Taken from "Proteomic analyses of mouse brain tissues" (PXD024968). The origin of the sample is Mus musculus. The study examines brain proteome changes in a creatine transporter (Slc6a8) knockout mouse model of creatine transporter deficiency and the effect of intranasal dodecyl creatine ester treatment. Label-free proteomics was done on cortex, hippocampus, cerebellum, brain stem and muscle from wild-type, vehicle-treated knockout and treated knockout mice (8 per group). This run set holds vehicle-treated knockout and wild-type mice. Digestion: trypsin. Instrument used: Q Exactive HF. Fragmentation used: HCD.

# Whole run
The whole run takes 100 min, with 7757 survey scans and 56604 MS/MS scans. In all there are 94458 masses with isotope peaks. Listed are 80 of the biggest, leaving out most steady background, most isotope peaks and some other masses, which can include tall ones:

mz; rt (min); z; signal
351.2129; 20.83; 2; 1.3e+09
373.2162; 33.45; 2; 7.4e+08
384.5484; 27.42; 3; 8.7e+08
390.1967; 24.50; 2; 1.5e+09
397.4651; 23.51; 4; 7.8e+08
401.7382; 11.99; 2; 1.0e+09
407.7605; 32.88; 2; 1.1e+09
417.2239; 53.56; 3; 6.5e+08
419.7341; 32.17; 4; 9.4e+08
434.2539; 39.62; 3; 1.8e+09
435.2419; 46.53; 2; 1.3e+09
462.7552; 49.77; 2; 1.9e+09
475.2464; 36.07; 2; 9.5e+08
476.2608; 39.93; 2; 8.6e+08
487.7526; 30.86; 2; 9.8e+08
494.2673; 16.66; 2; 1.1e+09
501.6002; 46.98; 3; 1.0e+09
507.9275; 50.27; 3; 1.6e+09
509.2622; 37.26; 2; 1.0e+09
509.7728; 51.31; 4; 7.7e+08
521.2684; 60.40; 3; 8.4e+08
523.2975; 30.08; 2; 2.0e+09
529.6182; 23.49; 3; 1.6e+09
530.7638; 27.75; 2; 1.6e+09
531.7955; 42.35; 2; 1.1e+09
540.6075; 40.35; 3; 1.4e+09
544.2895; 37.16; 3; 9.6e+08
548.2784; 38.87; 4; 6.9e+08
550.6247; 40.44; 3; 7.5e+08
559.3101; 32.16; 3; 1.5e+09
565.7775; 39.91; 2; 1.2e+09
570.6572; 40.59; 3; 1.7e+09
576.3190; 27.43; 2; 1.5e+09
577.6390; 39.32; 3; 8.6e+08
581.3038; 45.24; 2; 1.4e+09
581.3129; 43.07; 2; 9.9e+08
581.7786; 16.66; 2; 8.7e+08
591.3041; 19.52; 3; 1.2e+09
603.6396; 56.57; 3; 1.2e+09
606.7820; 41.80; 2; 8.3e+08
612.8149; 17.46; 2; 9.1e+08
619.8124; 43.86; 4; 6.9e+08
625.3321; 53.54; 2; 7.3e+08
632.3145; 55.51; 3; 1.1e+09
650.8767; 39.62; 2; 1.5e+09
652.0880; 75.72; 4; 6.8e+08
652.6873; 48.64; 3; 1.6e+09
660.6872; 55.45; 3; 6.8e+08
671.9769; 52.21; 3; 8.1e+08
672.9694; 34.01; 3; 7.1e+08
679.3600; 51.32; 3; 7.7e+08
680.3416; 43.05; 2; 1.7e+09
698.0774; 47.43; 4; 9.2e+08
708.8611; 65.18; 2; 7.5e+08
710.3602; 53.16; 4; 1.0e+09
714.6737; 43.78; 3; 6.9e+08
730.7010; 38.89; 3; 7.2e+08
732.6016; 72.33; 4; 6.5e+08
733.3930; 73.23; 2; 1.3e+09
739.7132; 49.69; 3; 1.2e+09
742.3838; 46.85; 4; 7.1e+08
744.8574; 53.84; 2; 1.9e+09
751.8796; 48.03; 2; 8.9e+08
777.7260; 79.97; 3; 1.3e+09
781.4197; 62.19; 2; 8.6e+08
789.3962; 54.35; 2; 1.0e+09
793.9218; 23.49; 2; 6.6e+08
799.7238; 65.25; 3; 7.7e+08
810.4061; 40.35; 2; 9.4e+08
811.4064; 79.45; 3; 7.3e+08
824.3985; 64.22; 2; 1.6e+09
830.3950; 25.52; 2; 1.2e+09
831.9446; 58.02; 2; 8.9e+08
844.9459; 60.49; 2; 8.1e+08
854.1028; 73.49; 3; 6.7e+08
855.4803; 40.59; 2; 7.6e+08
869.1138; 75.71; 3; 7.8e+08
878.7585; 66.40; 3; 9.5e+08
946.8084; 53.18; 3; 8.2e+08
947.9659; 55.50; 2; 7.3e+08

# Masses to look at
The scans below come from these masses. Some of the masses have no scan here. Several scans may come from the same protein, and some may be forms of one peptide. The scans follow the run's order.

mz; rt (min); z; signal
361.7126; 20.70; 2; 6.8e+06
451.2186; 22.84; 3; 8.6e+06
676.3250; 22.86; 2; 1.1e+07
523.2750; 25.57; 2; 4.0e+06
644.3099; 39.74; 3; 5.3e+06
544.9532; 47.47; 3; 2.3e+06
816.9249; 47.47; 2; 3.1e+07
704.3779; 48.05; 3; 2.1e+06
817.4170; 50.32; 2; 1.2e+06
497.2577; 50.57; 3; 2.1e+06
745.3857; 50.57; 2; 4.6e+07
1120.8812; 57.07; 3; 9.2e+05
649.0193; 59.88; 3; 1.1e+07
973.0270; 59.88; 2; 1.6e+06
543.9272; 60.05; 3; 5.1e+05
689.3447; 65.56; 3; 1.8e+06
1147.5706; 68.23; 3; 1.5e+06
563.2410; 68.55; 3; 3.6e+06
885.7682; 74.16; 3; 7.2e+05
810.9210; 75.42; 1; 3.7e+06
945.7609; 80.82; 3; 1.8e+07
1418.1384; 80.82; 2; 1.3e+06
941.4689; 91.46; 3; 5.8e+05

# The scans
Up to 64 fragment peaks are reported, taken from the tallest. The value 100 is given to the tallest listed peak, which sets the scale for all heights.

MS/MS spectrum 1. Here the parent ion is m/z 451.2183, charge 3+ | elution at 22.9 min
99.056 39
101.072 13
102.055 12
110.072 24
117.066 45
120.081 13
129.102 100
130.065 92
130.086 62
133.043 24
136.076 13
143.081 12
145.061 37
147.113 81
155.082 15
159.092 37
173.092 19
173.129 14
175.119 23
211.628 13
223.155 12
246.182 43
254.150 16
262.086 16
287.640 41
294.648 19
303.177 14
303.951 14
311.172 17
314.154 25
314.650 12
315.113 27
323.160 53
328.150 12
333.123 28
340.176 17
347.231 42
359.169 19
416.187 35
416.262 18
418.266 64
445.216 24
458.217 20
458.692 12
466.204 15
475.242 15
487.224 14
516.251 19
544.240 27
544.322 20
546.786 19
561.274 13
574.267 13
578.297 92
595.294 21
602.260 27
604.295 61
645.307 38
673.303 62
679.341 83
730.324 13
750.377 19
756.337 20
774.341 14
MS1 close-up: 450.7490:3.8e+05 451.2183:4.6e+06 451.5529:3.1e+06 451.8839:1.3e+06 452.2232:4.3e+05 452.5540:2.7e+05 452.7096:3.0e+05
ID: GSDRWATC(+57.02)ATVK
P(correct): 0.99
Not ruled out: none found
Source protein: Titin (Ttn, A2ASS6)
Annotated peaks:
m/z 117.07: a2+
m/z 129.10: y1-H2O+
m/z 130.09: y1-NH3+
m/z 133.04: immonium C(cam)
m/z 145.06: b2+
m/z 147.11: y1+
m/z 155.08: int. AT-H2O
m/z 159.09: immonium W
m/z 173.09: int. AT
m/z 246.18: y2+
m/z 262.09: int. TC(+57.02)
m/z 315.11: int. ATC(+57.02)-H2O
m/z 328.15: b6-H2O++
m/z 333.12: int. ATC(+57.02)
m/z 340.18: y6++
m/z 347.23: y3+
m/z 359.17: int. SDR
m/z 416.19: b4+
m/z 418.27: y4+
m/z 445.22: prec-H2O+++
m/z 458.22: int. DRW
m/z 458.69: b8-H2O++
m/z 546.79: y9++
m/z 561.27: y5-NH3+
m/z 578.30: y5+
m/z 595.29: y10-H2O++
m/z 602.26: b5+
m/z 604.30: y10++
m/z 645.31: a6+
m/z 673.30: b6+
m/z 679.34: y6+
m/z 750.38: y7+
m/z 756.34: b7-H2O+
m/z 774.34: b7+

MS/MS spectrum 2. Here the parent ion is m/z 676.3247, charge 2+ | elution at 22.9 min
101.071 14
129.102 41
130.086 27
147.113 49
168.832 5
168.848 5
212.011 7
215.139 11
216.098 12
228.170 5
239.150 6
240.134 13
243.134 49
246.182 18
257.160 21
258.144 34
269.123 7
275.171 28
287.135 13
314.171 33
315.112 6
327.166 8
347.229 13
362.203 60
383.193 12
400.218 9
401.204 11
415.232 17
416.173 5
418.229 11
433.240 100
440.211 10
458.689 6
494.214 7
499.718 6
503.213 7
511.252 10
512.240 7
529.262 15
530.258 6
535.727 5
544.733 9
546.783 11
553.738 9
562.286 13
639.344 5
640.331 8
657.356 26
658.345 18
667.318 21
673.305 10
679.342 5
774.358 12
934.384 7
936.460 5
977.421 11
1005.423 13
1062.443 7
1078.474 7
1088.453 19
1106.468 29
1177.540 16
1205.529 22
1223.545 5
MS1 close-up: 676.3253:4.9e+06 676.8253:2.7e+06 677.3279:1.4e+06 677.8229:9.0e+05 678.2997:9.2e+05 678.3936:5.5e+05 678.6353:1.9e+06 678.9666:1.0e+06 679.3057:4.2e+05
The same neutral mass as scan 1, at another charge and at about the same time. Shared peaks include scan 1's b6+, b7+, y1+, y2+, y3+, y6+ and y9++.
ID: GSDRWATC(+57.02)ATVK
P(correct): 0.99
Not ruled out: none found
Source protein: Titin (Ttn, A2ASS6)
Annotated peaks:
m/z 129.10: y1-H2O+
m/z 130.09: y1-NH3+
m/z 147.11: y1+
m/z 228.17: y2-H2O+
m/z 246.18: y2+
m/z 347.23: y3+
m/z 458.69: b8-H2O++
m/z 494.21: b9-H2O++
m/z 503.21: b9++
m/z 544.73: b10-H2O++
m/z 546.78: y9++
m/z 553.74: b10++
m/z 667.32: prec-H2O++
m/z 673.31: b6+
m/z 679.34: y6+
m/z 774.36: b7+
m/z 934.38: b8+
m/z 936.46: y8+
m/z 977.42: a9+
m/z 1005.42: b9+
m/z 1078.47: a10+
m/z 1088.45: b10-H2O+
m/z 1106.47: b10+
m/z 1177.54: a11+
m/z 1205.53: b11+

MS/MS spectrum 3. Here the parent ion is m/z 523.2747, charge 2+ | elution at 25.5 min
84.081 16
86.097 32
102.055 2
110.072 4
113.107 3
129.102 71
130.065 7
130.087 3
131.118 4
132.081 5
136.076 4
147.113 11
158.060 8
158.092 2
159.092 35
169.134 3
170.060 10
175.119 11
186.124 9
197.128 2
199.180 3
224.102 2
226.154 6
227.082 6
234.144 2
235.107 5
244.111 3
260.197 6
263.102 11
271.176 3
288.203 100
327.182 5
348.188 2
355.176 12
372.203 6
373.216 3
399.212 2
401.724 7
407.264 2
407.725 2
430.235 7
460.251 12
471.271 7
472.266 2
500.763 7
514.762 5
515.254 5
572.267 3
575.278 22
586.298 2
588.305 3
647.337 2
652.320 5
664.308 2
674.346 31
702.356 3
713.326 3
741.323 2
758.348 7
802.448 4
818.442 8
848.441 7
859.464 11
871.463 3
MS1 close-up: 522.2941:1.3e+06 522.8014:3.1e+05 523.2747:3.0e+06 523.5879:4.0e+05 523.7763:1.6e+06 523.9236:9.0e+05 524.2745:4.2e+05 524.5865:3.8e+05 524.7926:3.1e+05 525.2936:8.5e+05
ID: WGKVDGDIR
P(correct): 0.99
Not ruled out: none found
Source protein: Titin (Ttn, A2ASS6)
Annotated peaks:
m/z 84.08: immonium K-NH3
m/z 86.10: immonium L/I
m/z 158.09: y1-NH3+
m/z 159.09: immonium W
m/z 175.12: y1+
m/z 186.12: int. GK
m/z 244.11: b2+
m/z 271.18: y2-NH3+
m/z 288.20: y2+
m/z 355.18: b3-NH3+
m/z 372.20: b3+
m/z 401.72: y7++
m/z 430.24: y8++
m/z 460.25: y4+
m/z 471.27: b4+
m/z 514.76: prec-NH3++
m/z 575.28: y5+
m/z 586.30: b5+
m/z 674.35: y6+
m/z 741.32: b7-NH3+
m/z 758.35: b7+
m/z 802.45: y7+
m/z 859.46: y8+

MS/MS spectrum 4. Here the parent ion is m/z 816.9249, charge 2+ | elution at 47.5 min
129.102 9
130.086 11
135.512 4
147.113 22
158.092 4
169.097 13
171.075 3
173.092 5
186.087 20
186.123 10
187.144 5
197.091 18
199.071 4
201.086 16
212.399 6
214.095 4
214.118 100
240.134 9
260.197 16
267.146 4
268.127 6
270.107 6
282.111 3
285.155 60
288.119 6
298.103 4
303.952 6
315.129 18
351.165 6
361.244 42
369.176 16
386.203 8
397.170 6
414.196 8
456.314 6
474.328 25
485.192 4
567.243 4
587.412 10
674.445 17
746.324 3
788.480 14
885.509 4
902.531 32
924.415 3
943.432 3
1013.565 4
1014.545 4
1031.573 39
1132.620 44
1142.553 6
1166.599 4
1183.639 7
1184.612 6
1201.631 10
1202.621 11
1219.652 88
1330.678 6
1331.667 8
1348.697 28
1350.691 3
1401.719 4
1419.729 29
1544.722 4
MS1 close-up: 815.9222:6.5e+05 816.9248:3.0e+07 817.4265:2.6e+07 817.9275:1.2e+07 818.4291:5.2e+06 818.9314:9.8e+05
ID: VNAESTENNSLLTIK
P(correct): 0.99
Not ruled out: none found
Source protein: Titin (Ttn, A2ASS6)
Annotated peaks:
m/z 129.10: y1-H2O+
m/z 130.09: y1-NH3+
m/z 147.11: y1+
m/z 158.09: int. NA-CO
m/z 173.09: int. AE-CO
m/z 186.09: int. NA
m/z 186.12: a2+
m/z 197.09: b2-NH3+
m/z 201.09: int. AE
m/z 214.12: b2+
m/z 260.20: y2+
m/z 267.15: b3-H2O+
m/z 268.13: b3-NH3+
m/z 270.11: int. AES-H2O
m/z 285.16: b3+
m/z 288.12: int. AES
m/z 315.13: int. NAE
m/z 361.24: y3+
m/z 386.20: a4+
m/z 397.17: b4-NH3+
m/z 414.20: b4+
m/z 456.31: y4-H2O+
m/z 474.33: y4+
m/z 587.41: y5+
m/z 674.45: y6+
m/z 788.48: y7+
m/z 885.51: y8-NH3+
m/z 902.53: y8+
m/z 1013.57: y9-H2O+
m/z 1014.55: y9-NH3+
m/z 1031.57: y9+
m/z 1132.62: y10+
m/z 1201.63: y11-H2O+
m/z 1202.62: y11-NH3+
m/z 1219.65: y11+
m/z 1330.68: y12-H2O+
m/z 1331.67: y12-NH3+
m/z 1348.70: y12+
m/z 1401.72: y13-H2O+
m/z 1419.73: y13+

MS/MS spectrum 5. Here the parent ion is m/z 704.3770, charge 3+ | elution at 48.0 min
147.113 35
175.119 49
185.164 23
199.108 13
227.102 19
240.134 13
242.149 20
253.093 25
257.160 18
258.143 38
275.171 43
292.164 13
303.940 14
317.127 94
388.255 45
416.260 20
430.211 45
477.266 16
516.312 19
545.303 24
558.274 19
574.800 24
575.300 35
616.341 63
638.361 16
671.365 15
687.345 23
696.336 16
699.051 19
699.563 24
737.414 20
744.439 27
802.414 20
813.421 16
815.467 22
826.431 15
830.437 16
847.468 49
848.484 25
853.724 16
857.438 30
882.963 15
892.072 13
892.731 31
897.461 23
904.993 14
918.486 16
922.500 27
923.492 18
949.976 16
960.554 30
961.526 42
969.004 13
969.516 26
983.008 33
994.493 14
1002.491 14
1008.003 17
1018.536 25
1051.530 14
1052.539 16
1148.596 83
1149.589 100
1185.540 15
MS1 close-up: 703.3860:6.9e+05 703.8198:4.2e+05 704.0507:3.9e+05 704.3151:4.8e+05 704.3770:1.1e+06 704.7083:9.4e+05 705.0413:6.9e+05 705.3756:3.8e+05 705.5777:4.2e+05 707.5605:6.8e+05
ID: no reliable match

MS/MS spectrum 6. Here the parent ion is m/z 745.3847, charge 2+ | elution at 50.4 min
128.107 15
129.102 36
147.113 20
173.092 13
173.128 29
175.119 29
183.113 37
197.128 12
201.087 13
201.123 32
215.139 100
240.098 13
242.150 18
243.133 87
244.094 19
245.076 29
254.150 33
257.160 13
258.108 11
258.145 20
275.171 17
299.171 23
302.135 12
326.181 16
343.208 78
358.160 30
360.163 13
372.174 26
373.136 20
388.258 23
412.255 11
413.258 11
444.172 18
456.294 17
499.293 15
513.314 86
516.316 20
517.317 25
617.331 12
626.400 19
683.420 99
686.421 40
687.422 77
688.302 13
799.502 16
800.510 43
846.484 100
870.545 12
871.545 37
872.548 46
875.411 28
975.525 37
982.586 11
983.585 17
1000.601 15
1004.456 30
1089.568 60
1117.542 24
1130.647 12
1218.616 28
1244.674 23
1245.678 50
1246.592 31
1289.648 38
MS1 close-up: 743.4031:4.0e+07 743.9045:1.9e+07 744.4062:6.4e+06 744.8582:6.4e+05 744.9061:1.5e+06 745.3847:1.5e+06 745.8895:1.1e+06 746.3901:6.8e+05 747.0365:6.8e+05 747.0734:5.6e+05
ID: VTAENEYGIGLPAR
P(correct): 0.99
Not ruled out: none found
Source protein: Titin (Ttn, A2ASS6)
Annotated peaks:
m/z 173.13: a2+
m/z 175.12: y1+
m/z 183.11: b2-H2O+
m/z 201.12: b2+
m/z 254.15: b3-H2O+
m/z 302.14: int. TAE
m/z 326.18: y3-NH3+
m/z 343.21: y3+
m/z 373.14: int. ENE
m/z 444.17: int. AENE
m/z 456.29: y4+
m/z 513.31: y5+
m/z 626.40: y6+
m/z 683.42: y7+
m/z 846.48: y8+
m/z 975.53: y9+
m/z 1089.57: y10+
m/z 1218.62: y11+
m/z 1289.65: y12+

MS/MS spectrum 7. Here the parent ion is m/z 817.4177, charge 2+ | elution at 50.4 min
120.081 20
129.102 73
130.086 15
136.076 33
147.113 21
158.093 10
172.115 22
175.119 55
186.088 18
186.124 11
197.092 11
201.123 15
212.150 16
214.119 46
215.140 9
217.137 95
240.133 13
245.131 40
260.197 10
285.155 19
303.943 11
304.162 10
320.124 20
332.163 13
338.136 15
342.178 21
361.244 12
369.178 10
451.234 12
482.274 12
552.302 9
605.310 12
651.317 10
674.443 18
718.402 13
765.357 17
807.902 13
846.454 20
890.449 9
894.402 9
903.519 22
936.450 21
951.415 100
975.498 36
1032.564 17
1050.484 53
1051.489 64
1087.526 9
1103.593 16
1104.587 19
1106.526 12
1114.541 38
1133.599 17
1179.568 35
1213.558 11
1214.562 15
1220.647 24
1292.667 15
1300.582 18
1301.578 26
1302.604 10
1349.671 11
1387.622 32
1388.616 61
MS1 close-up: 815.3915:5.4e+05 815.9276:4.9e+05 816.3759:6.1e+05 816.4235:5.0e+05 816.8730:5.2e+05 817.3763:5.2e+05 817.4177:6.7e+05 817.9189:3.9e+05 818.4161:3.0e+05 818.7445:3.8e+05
Against scan 4, the neutral mass is about 0.99 Da heavier. The peaks in common include scan 4's b2+, b3+, y1+, y2+, y3+ and y6+. Moved by the same mass: scan 4's y8+ to 903.52, y9+ to 1032.56, y10+ to 1133.60, y11+ to 1220.65, y12+ to 1349.67.
ID: VNAESTENN(+0.98)SLLTIK
P(correct): 0.65
Not ruled out: VNAESTEN(+0.98)NSLLTIK - 0.35
Positional isomers that this scan does not fully resolve.
Source protein: Titin (Ttn, A2ASS6)
Annotated peaks (first sequence):
m/z 129.10: y1-H2O+
m/z 130.09: y1-NH3+
m/z 147.11: y1+
m/z 186.12: a2+
m/z 197.09: b2-NH3+
m/z 214.12: b2+
m/z 260.20: y2+
m/z 285.16: b3+
m/z 361.24: y3+
m/z 674.44: y6+
m/z 903.52: y8+
m/z 1032.56: y9+
m/z 1133.60: y10+
m/z 1220.65: y11+
m/z 1349.67: y12+

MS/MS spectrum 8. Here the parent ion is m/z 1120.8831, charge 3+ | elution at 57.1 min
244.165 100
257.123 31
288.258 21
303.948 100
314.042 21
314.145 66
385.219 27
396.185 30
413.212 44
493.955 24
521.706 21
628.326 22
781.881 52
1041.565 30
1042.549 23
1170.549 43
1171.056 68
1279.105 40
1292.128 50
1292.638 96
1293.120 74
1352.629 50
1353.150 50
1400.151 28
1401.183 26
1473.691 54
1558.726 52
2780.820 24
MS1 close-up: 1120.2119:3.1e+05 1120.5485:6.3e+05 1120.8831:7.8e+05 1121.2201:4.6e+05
ID: NAAGVFSEPSESTGAITARDEVEPPRISMDPK at M+2
P(correct): 0.60
Not ruled out: none found
Source protein: Titin (Ttn, A2ASS6), if the peptide is right
Annotated peaks:
m/z 244.17: y2+
m/z 257.12: b3+
m/z 314.15: b4+
m/z 385.22: a5+
m/z 396.19: b5-NH3+
m/z 413.21: b5+
m/z 1292.13: y24++
m/z 1292.64: y24++ isotope
m/z 1400.15: y26++
m/z 1473.69: y27++

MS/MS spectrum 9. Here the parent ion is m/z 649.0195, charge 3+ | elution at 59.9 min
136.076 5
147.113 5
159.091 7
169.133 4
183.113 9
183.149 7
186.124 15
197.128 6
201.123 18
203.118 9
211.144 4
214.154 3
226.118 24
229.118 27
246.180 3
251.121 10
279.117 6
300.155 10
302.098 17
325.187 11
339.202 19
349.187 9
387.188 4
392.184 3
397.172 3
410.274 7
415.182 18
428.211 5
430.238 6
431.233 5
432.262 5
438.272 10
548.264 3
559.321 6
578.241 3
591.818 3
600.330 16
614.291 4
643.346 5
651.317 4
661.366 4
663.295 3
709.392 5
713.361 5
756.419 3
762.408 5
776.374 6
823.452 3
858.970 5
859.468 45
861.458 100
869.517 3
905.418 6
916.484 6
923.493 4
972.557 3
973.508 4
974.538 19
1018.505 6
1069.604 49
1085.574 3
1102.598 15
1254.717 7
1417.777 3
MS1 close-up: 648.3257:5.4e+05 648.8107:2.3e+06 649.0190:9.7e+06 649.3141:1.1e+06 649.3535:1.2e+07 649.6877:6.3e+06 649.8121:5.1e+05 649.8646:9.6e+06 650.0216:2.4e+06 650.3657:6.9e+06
ID: IDADIYGKPIPTTQWVK
P(correct): 0.99
Not ruled out: none found
Source protein: Titin (Ttn, A2ASS6)
Annotated peaks:
m/z 136.08: immonium Y
m/z 147.11: y1+
m/z 159.09: immonium W
m/z 201.12: a2+
m/z 229.12: b2+
m/z 246.18: y2+
m/z 300.16: b3+
m/z 302.10: int. DAD
m/z 349.19: int. YGK
m/z 387.19: a4+
m/z 392.18: int. DIY
m/z 397.17: b4-H2O+
m/z 415.18: b4+
m/z 428.21: int. PTTQ
m/z 430.24: y7++
m/z 432.26: y3+
m/z 614.29: int. PTTQW
m/z 643.35: prec-NH3+++
m/z 661.37: y5+
m/z 709.39: y12++
m/z 713.36: int. PTTQWV
m/z 762.41: y6+
m/z 823.45: y14++
m/z 858.97: y15++
m/z 859.47: y7+
m/z 916.48: y16++
m/z 972.56: y8+
m/z 973.51: b9+
m/z 1069.60: y9+
m/z 1254.72: y11+
m/z 1417.78: y12+
Probable second peptide in the scan: VPQLPITNFNR (2+, m/z 649.86): b2+ 197.13, b3+ 325.19, b4+ 438.27, y5+ 651.32, y7+ 861.46, y8+ 974.54, y9+ 1102.60

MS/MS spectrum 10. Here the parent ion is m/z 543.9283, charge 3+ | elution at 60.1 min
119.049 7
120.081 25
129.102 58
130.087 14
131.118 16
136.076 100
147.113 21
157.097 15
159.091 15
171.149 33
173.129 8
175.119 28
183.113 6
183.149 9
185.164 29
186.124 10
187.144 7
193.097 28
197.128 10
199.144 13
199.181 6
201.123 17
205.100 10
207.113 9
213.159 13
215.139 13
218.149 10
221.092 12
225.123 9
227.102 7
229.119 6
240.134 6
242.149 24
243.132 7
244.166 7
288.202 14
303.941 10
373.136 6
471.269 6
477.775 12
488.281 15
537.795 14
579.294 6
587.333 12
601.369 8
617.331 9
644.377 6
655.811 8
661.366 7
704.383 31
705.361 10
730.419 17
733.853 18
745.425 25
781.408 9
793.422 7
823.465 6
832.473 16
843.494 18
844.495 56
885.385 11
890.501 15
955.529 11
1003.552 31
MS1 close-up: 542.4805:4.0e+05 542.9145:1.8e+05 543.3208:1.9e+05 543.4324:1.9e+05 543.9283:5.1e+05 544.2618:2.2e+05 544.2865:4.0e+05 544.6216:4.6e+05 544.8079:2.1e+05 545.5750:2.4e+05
ID: YGVGEPLESESLIAK plus a calcium ion in place of two protons (+37.947 Da), site not determined
P(correct): 0.40
Not ruled out: none found
Source protein: Titin (Ttn, A2ASS6), if the peptide is right
Annotated peaks:
m/z 129.10: y1-H2O+
m/z 130.09: y1-NH3+
m/z 136.08: immonium Y
m/z 147.11: y1+
m/z 193.10: a2+
m/z 201.12: y2-NH3+
m/z 218.15: y2+
m/z 221.09: b2+
m/z 655.81: y12++
m/z 733.85: y14++

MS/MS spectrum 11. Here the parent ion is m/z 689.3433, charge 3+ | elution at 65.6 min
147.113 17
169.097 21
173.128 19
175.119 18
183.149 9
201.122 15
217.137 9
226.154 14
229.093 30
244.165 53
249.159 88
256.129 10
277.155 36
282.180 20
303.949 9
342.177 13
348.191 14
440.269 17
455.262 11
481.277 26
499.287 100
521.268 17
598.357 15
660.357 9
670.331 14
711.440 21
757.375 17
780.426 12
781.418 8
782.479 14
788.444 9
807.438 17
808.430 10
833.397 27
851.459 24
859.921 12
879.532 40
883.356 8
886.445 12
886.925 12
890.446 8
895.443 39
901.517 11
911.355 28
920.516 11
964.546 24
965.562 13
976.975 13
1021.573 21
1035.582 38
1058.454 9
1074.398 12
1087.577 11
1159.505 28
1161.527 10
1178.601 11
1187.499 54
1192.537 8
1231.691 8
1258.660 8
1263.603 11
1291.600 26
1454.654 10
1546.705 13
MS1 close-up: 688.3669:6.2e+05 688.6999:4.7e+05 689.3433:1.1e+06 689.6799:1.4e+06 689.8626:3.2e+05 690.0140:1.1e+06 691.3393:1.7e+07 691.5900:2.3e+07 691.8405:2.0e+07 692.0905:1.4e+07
ID: IYAMNSEGLGEPALVPGTPK plus a sodium ion in place of a proton (+21.982 Da), site not determined
P(correct): 0.90
Not ruled out: none found
Source protein: Titin (Ttn, A2ASS6)
Annotated peaks:
m/z 147.11: y1+
m/z 169.10: int. PA
m/z 226.15: y2-H2O+
m/z 244.17: y2+
m/z 249.16: a2+
m/z 256.13: int. PGT
m/z 277.16: b2+
m/z 282.18: int. PAL
m/z 348.19: b3+
m/z 440.27: y9++
m/z 481.28: y5-H2O+
m/z 499.29: y5+
m/z 598.36: y6+
m/z 711.44: y7+
m/z 782.48: y8+
m/z 859.92: y17++
m/z 879.53: y9+
m/z 886.45: y18-H2O++
m/z 886.93: y18-NH3++
m/z 895.44: y18++
m/z 976.98: y19++
m/z 1058.45: b10+
m/z 1159.51: a11+
m/z 1187.50: b11+

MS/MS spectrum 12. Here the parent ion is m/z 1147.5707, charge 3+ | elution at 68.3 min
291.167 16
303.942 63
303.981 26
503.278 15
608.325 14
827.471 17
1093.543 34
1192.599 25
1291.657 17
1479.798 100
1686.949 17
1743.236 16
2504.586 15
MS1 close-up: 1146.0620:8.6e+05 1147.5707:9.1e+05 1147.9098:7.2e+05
ID: EHGESLDKASIESTSSYTLLVVGNVNRFDSGK at M+1
P(correct): 0.60
Not ruled out: none found
Source protein: Titin (Ttn, A2ASS6), if the peptide is right
Annotated peaks:
m/z 291.17: y3+
m/z 1093.54: y10+
m/z 1192.60: y11+
m/z 1291.66: y12+

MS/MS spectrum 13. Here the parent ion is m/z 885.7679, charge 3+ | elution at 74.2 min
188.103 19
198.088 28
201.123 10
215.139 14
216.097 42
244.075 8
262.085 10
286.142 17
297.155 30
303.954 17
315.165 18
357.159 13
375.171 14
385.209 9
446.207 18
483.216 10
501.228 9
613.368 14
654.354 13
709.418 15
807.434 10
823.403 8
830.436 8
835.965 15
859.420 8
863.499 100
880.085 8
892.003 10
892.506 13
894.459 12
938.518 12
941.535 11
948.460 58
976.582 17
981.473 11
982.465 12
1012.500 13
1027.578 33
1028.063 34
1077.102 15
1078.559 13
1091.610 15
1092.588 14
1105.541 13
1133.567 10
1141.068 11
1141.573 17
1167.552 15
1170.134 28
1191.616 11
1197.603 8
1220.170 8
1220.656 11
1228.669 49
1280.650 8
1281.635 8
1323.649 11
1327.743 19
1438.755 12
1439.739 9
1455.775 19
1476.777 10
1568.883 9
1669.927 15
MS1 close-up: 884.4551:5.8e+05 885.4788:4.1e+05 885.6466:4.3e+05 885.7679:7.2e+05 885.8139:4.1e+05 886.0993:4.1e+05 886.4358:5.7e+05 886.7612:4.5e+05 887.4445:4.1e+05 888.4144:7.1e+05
ID: C(+57.02)TLAWKPPLQDGGSDITNYIVER with a sodium ion in place of a proton (+21.982 Da); the site is not settled
P(correct): 0.40
Not ruled out: none found
Source protein: Titin (Ttn, A2ASS6), if the peptide is right
Annotated peaks:
m/z 244.08: b2-H2O+
m/z 262.09: b2+
m/z 357.16: b3-H2O+
m/z 375.17: b3+
m/z 446.21: b4+
m/z 880.09: prec-NH3+++
m/z 894.46: y7+
m/z 948.46: y17++
m/z 1012.50: y18++
m/z 1105.54: y19++
m/z 1141.07: y20++
m/z 1141.57: y20++ isotope
m/z 1167.55: b21-H2O++
m/z 1191.62: y10-H2O+
m/z 1197.60: y21++
m/z 1323.65: y12+

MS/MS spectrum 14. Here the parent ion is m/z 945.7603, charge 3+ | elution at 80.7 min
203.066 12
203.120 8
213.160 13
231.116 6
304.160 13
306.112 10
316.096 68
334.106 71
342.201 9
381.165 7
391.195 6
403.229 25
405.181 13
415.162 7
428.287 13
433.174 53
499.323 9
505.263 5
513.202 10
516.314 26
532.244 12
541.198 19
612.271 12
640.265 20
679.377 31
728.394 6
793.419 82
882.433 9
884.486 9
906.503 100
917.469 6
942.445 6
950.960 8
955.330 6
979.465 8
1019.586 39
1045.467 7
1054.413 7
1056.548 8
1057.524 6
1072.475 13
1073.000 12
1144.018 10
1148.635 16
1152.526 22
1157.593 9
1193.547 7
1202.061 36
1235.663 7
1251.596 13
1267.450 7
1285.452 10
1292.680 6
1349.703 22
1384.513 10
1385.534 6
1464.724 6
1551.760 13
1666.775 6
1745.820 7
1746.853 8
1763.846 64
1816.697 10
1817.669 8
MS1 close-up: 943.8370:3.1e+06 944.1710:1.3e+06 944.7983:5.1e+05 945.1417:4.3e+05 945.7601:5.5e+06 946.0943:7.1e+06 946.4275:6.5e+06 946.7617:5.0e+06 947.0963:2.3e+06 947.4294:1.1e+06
ID: DSMVVC(+57.02)WGHPDSDGGSEIINYIVER
P(correct): 0.99
Not ruled out: none found
Source protein: Titin (Ttn, A2ASS6)
Annotated peaks:
m/z 203.07: b2+
m/z 203.12: int. MV-CO
m/z 213.16: int. IV
m/z 231.12: int. MV
m/z 304.16: y2+
m/z 306.11: a3+
m/z 316.10: b3-H2O+
m/z 334.11: b3+
m/z 342.20: int. IVE
m/z 381.17: int. WGH
m/z 391.20: int. INY
m/z 403.23: y3+
m/z 405.18: a4+
m/z 415.16: b4-H2O+
m/z 433.17: b4+
m/z 505.26: int. YIVE
m/z 516.31: y4+
m/z 532.24: b5+
m/z 541.20: int. C(+57.02)WGH
m/z 679.38: y5+
m/z 793.42: y6+
m/z 882.43: y16++
m/z 906.50: y7+
m/z 942.45: y17-NH3++
m/z 950.96: y17++
m/z 979.47: y18++
m/z 1019.59: y8+
m/z 1054.41: b9-H2O+
m/z 1144.02: y20-NH3++
m/z 1148.64: y9+
m/z 1152.53: y20++
m/z 1193.55: y21-NH3++
m/z 1202.06: y21++
m/z 1235.66: y10+
m/z 1251.60: y22++
m/z 1292.68: y11+
m/z 1349.70: y12+
m/z 1464.72: y13+
m/z 1551.76: y14+
m/z 1666.78: y15+
m/z 1745.82: y16-H2O+
m/z 1763.85: y16+
m/z 1816.70: b17+

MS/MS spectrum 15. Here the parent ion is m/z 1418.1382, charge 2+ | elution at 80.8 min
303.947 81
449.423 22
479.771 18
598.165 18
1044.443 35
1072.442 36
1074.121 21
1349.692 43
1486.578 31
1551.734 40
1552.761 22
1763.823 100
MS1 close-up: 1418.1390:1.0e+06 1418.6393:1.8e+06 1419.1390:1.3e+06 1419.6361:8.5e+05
Same neutral mass as scan 14, at another charge and at about the same time. The peaks in common include scan 14's y12+, y14+ and y16+.
ID: DSMVVC(+57.02)WGHPDSDGGSEIINYIVER
P(correct): 0.60
Not ruled out: none found
Source protein: Titin (Ttn, A2ASS6), if the peptide is right
Annotated peaks:
m/z 1072.44: b9+
m/z 1349.69: y12+
m/z 1486.58: b13+
m/z 1551.73: y14+
m/z 1763.82: y16+

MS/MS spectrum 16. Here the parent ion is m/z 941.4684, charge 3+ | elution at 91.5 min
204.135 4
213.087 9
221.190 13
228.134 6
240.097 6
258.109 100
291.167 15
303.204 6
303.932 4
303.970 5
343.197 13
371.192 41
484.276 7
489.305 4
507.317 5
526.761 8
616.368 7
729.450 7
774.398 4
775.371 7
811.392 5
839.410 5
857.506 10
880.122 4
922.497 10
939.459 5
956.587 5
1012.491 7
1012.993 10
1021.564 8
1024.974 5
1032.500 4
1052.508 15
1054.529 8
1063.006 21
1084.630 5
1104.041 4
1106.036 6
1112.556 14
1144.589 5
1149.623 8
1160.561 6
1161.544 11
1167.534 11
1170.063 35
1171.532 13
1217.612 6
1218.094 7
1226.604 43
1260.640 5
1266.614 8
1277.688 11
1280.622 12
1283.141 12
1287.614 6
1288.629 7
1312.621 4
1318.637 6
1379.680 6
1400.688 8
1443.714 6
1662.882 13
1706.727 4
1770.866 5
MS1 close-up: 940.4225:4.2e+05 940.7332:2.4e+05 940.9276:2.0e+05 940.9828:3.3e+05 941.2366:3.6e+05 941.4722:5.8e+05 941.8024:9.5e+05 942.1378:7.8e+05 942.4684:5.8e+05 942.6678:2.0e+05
ID: unknown

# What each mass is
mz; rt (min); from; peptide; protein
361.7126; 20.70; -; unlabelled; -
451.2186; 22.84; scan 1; GSDRWATC(+57.02)ATVK; Ttn
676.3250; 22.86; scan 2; GSDRWATC(+57.02)ATVK; Ttn
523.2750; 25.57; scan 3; WGKVDGDIR; Ttn
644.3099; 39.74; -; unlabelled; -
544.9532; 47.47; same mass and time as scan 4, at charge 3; VNAESTENNSLLTIK; Ttn
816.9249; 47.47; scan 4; VNAESTENNSLLTIK; Ttn
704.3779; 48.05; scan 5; unlabelled; -
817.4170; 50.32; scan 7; VNAESTENN(+0.98)SLLTIK (site uncertain); Ttn
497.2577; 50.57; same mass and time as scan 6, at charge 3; VTAENEYGIGLPAR; Ttn
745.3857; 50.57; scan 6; VTAENEYGIGLPAR; Ttn
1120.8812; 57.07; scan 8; NAAGVFSEPSESTGAITARDEVEPPRISMDPK at M+2 (uncertain); Ttn, if the peptide is right
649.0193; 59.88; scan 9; IDADIYGKPIPTTQWVK; Ttn
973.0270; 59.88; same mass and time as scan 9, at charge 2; IDADIYGKPIPTTQWVK; Ttn
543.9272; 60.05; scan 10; YGVGEPLESESLIAK with a calcium ion in place of two protons (+37.947 Da) (unlocalised) (only a guess); Ttn, if the peptide is right
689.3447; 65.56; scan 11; IYAMNSEGLGEPALVPGTPK + a sodium ion in place of a proton (+21.982 Da) (site open); Ttn
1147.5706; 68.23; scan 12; EHGESLDKASIESTSSYTLLVVGNVNRFDSGK at M+1 (uncertain); Ttn, if the peptide is right
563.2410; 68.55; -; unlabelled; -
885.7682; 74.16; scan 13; C(+57.02)TLAWKPPLQDGGSDITNYIVER and a sodium ion in place of a proton (+21.982 Da), position not fixed by the fragments (only a guess); Ttn, if the peptide is right
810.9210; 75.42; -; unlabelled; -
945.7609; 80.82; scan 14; DSMVVC(+57.02)WGHPDSDGGSEIINYIVER; Ttn
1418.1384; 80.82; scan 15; DSMVVC(+57.02)WGHPDSDGGSEIINYIVER (uncertain); Ttn, if the peptide is right
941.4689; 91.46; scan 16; unlabelled; -

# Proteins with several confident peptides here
- Scans 1, 2, 3, 4, 6, 7, 9, 11 and 14: 7 peptides of Titin (Ttn, A2ASS6). These scans cover residues 23458-23482, 23620-23639, 23880-23891, 23983-23997, 24352-24368, 24765-24773 and 24896-24909 of its 35213 residues. Scans 8, 10, 12, 13 and 15 may belong here too.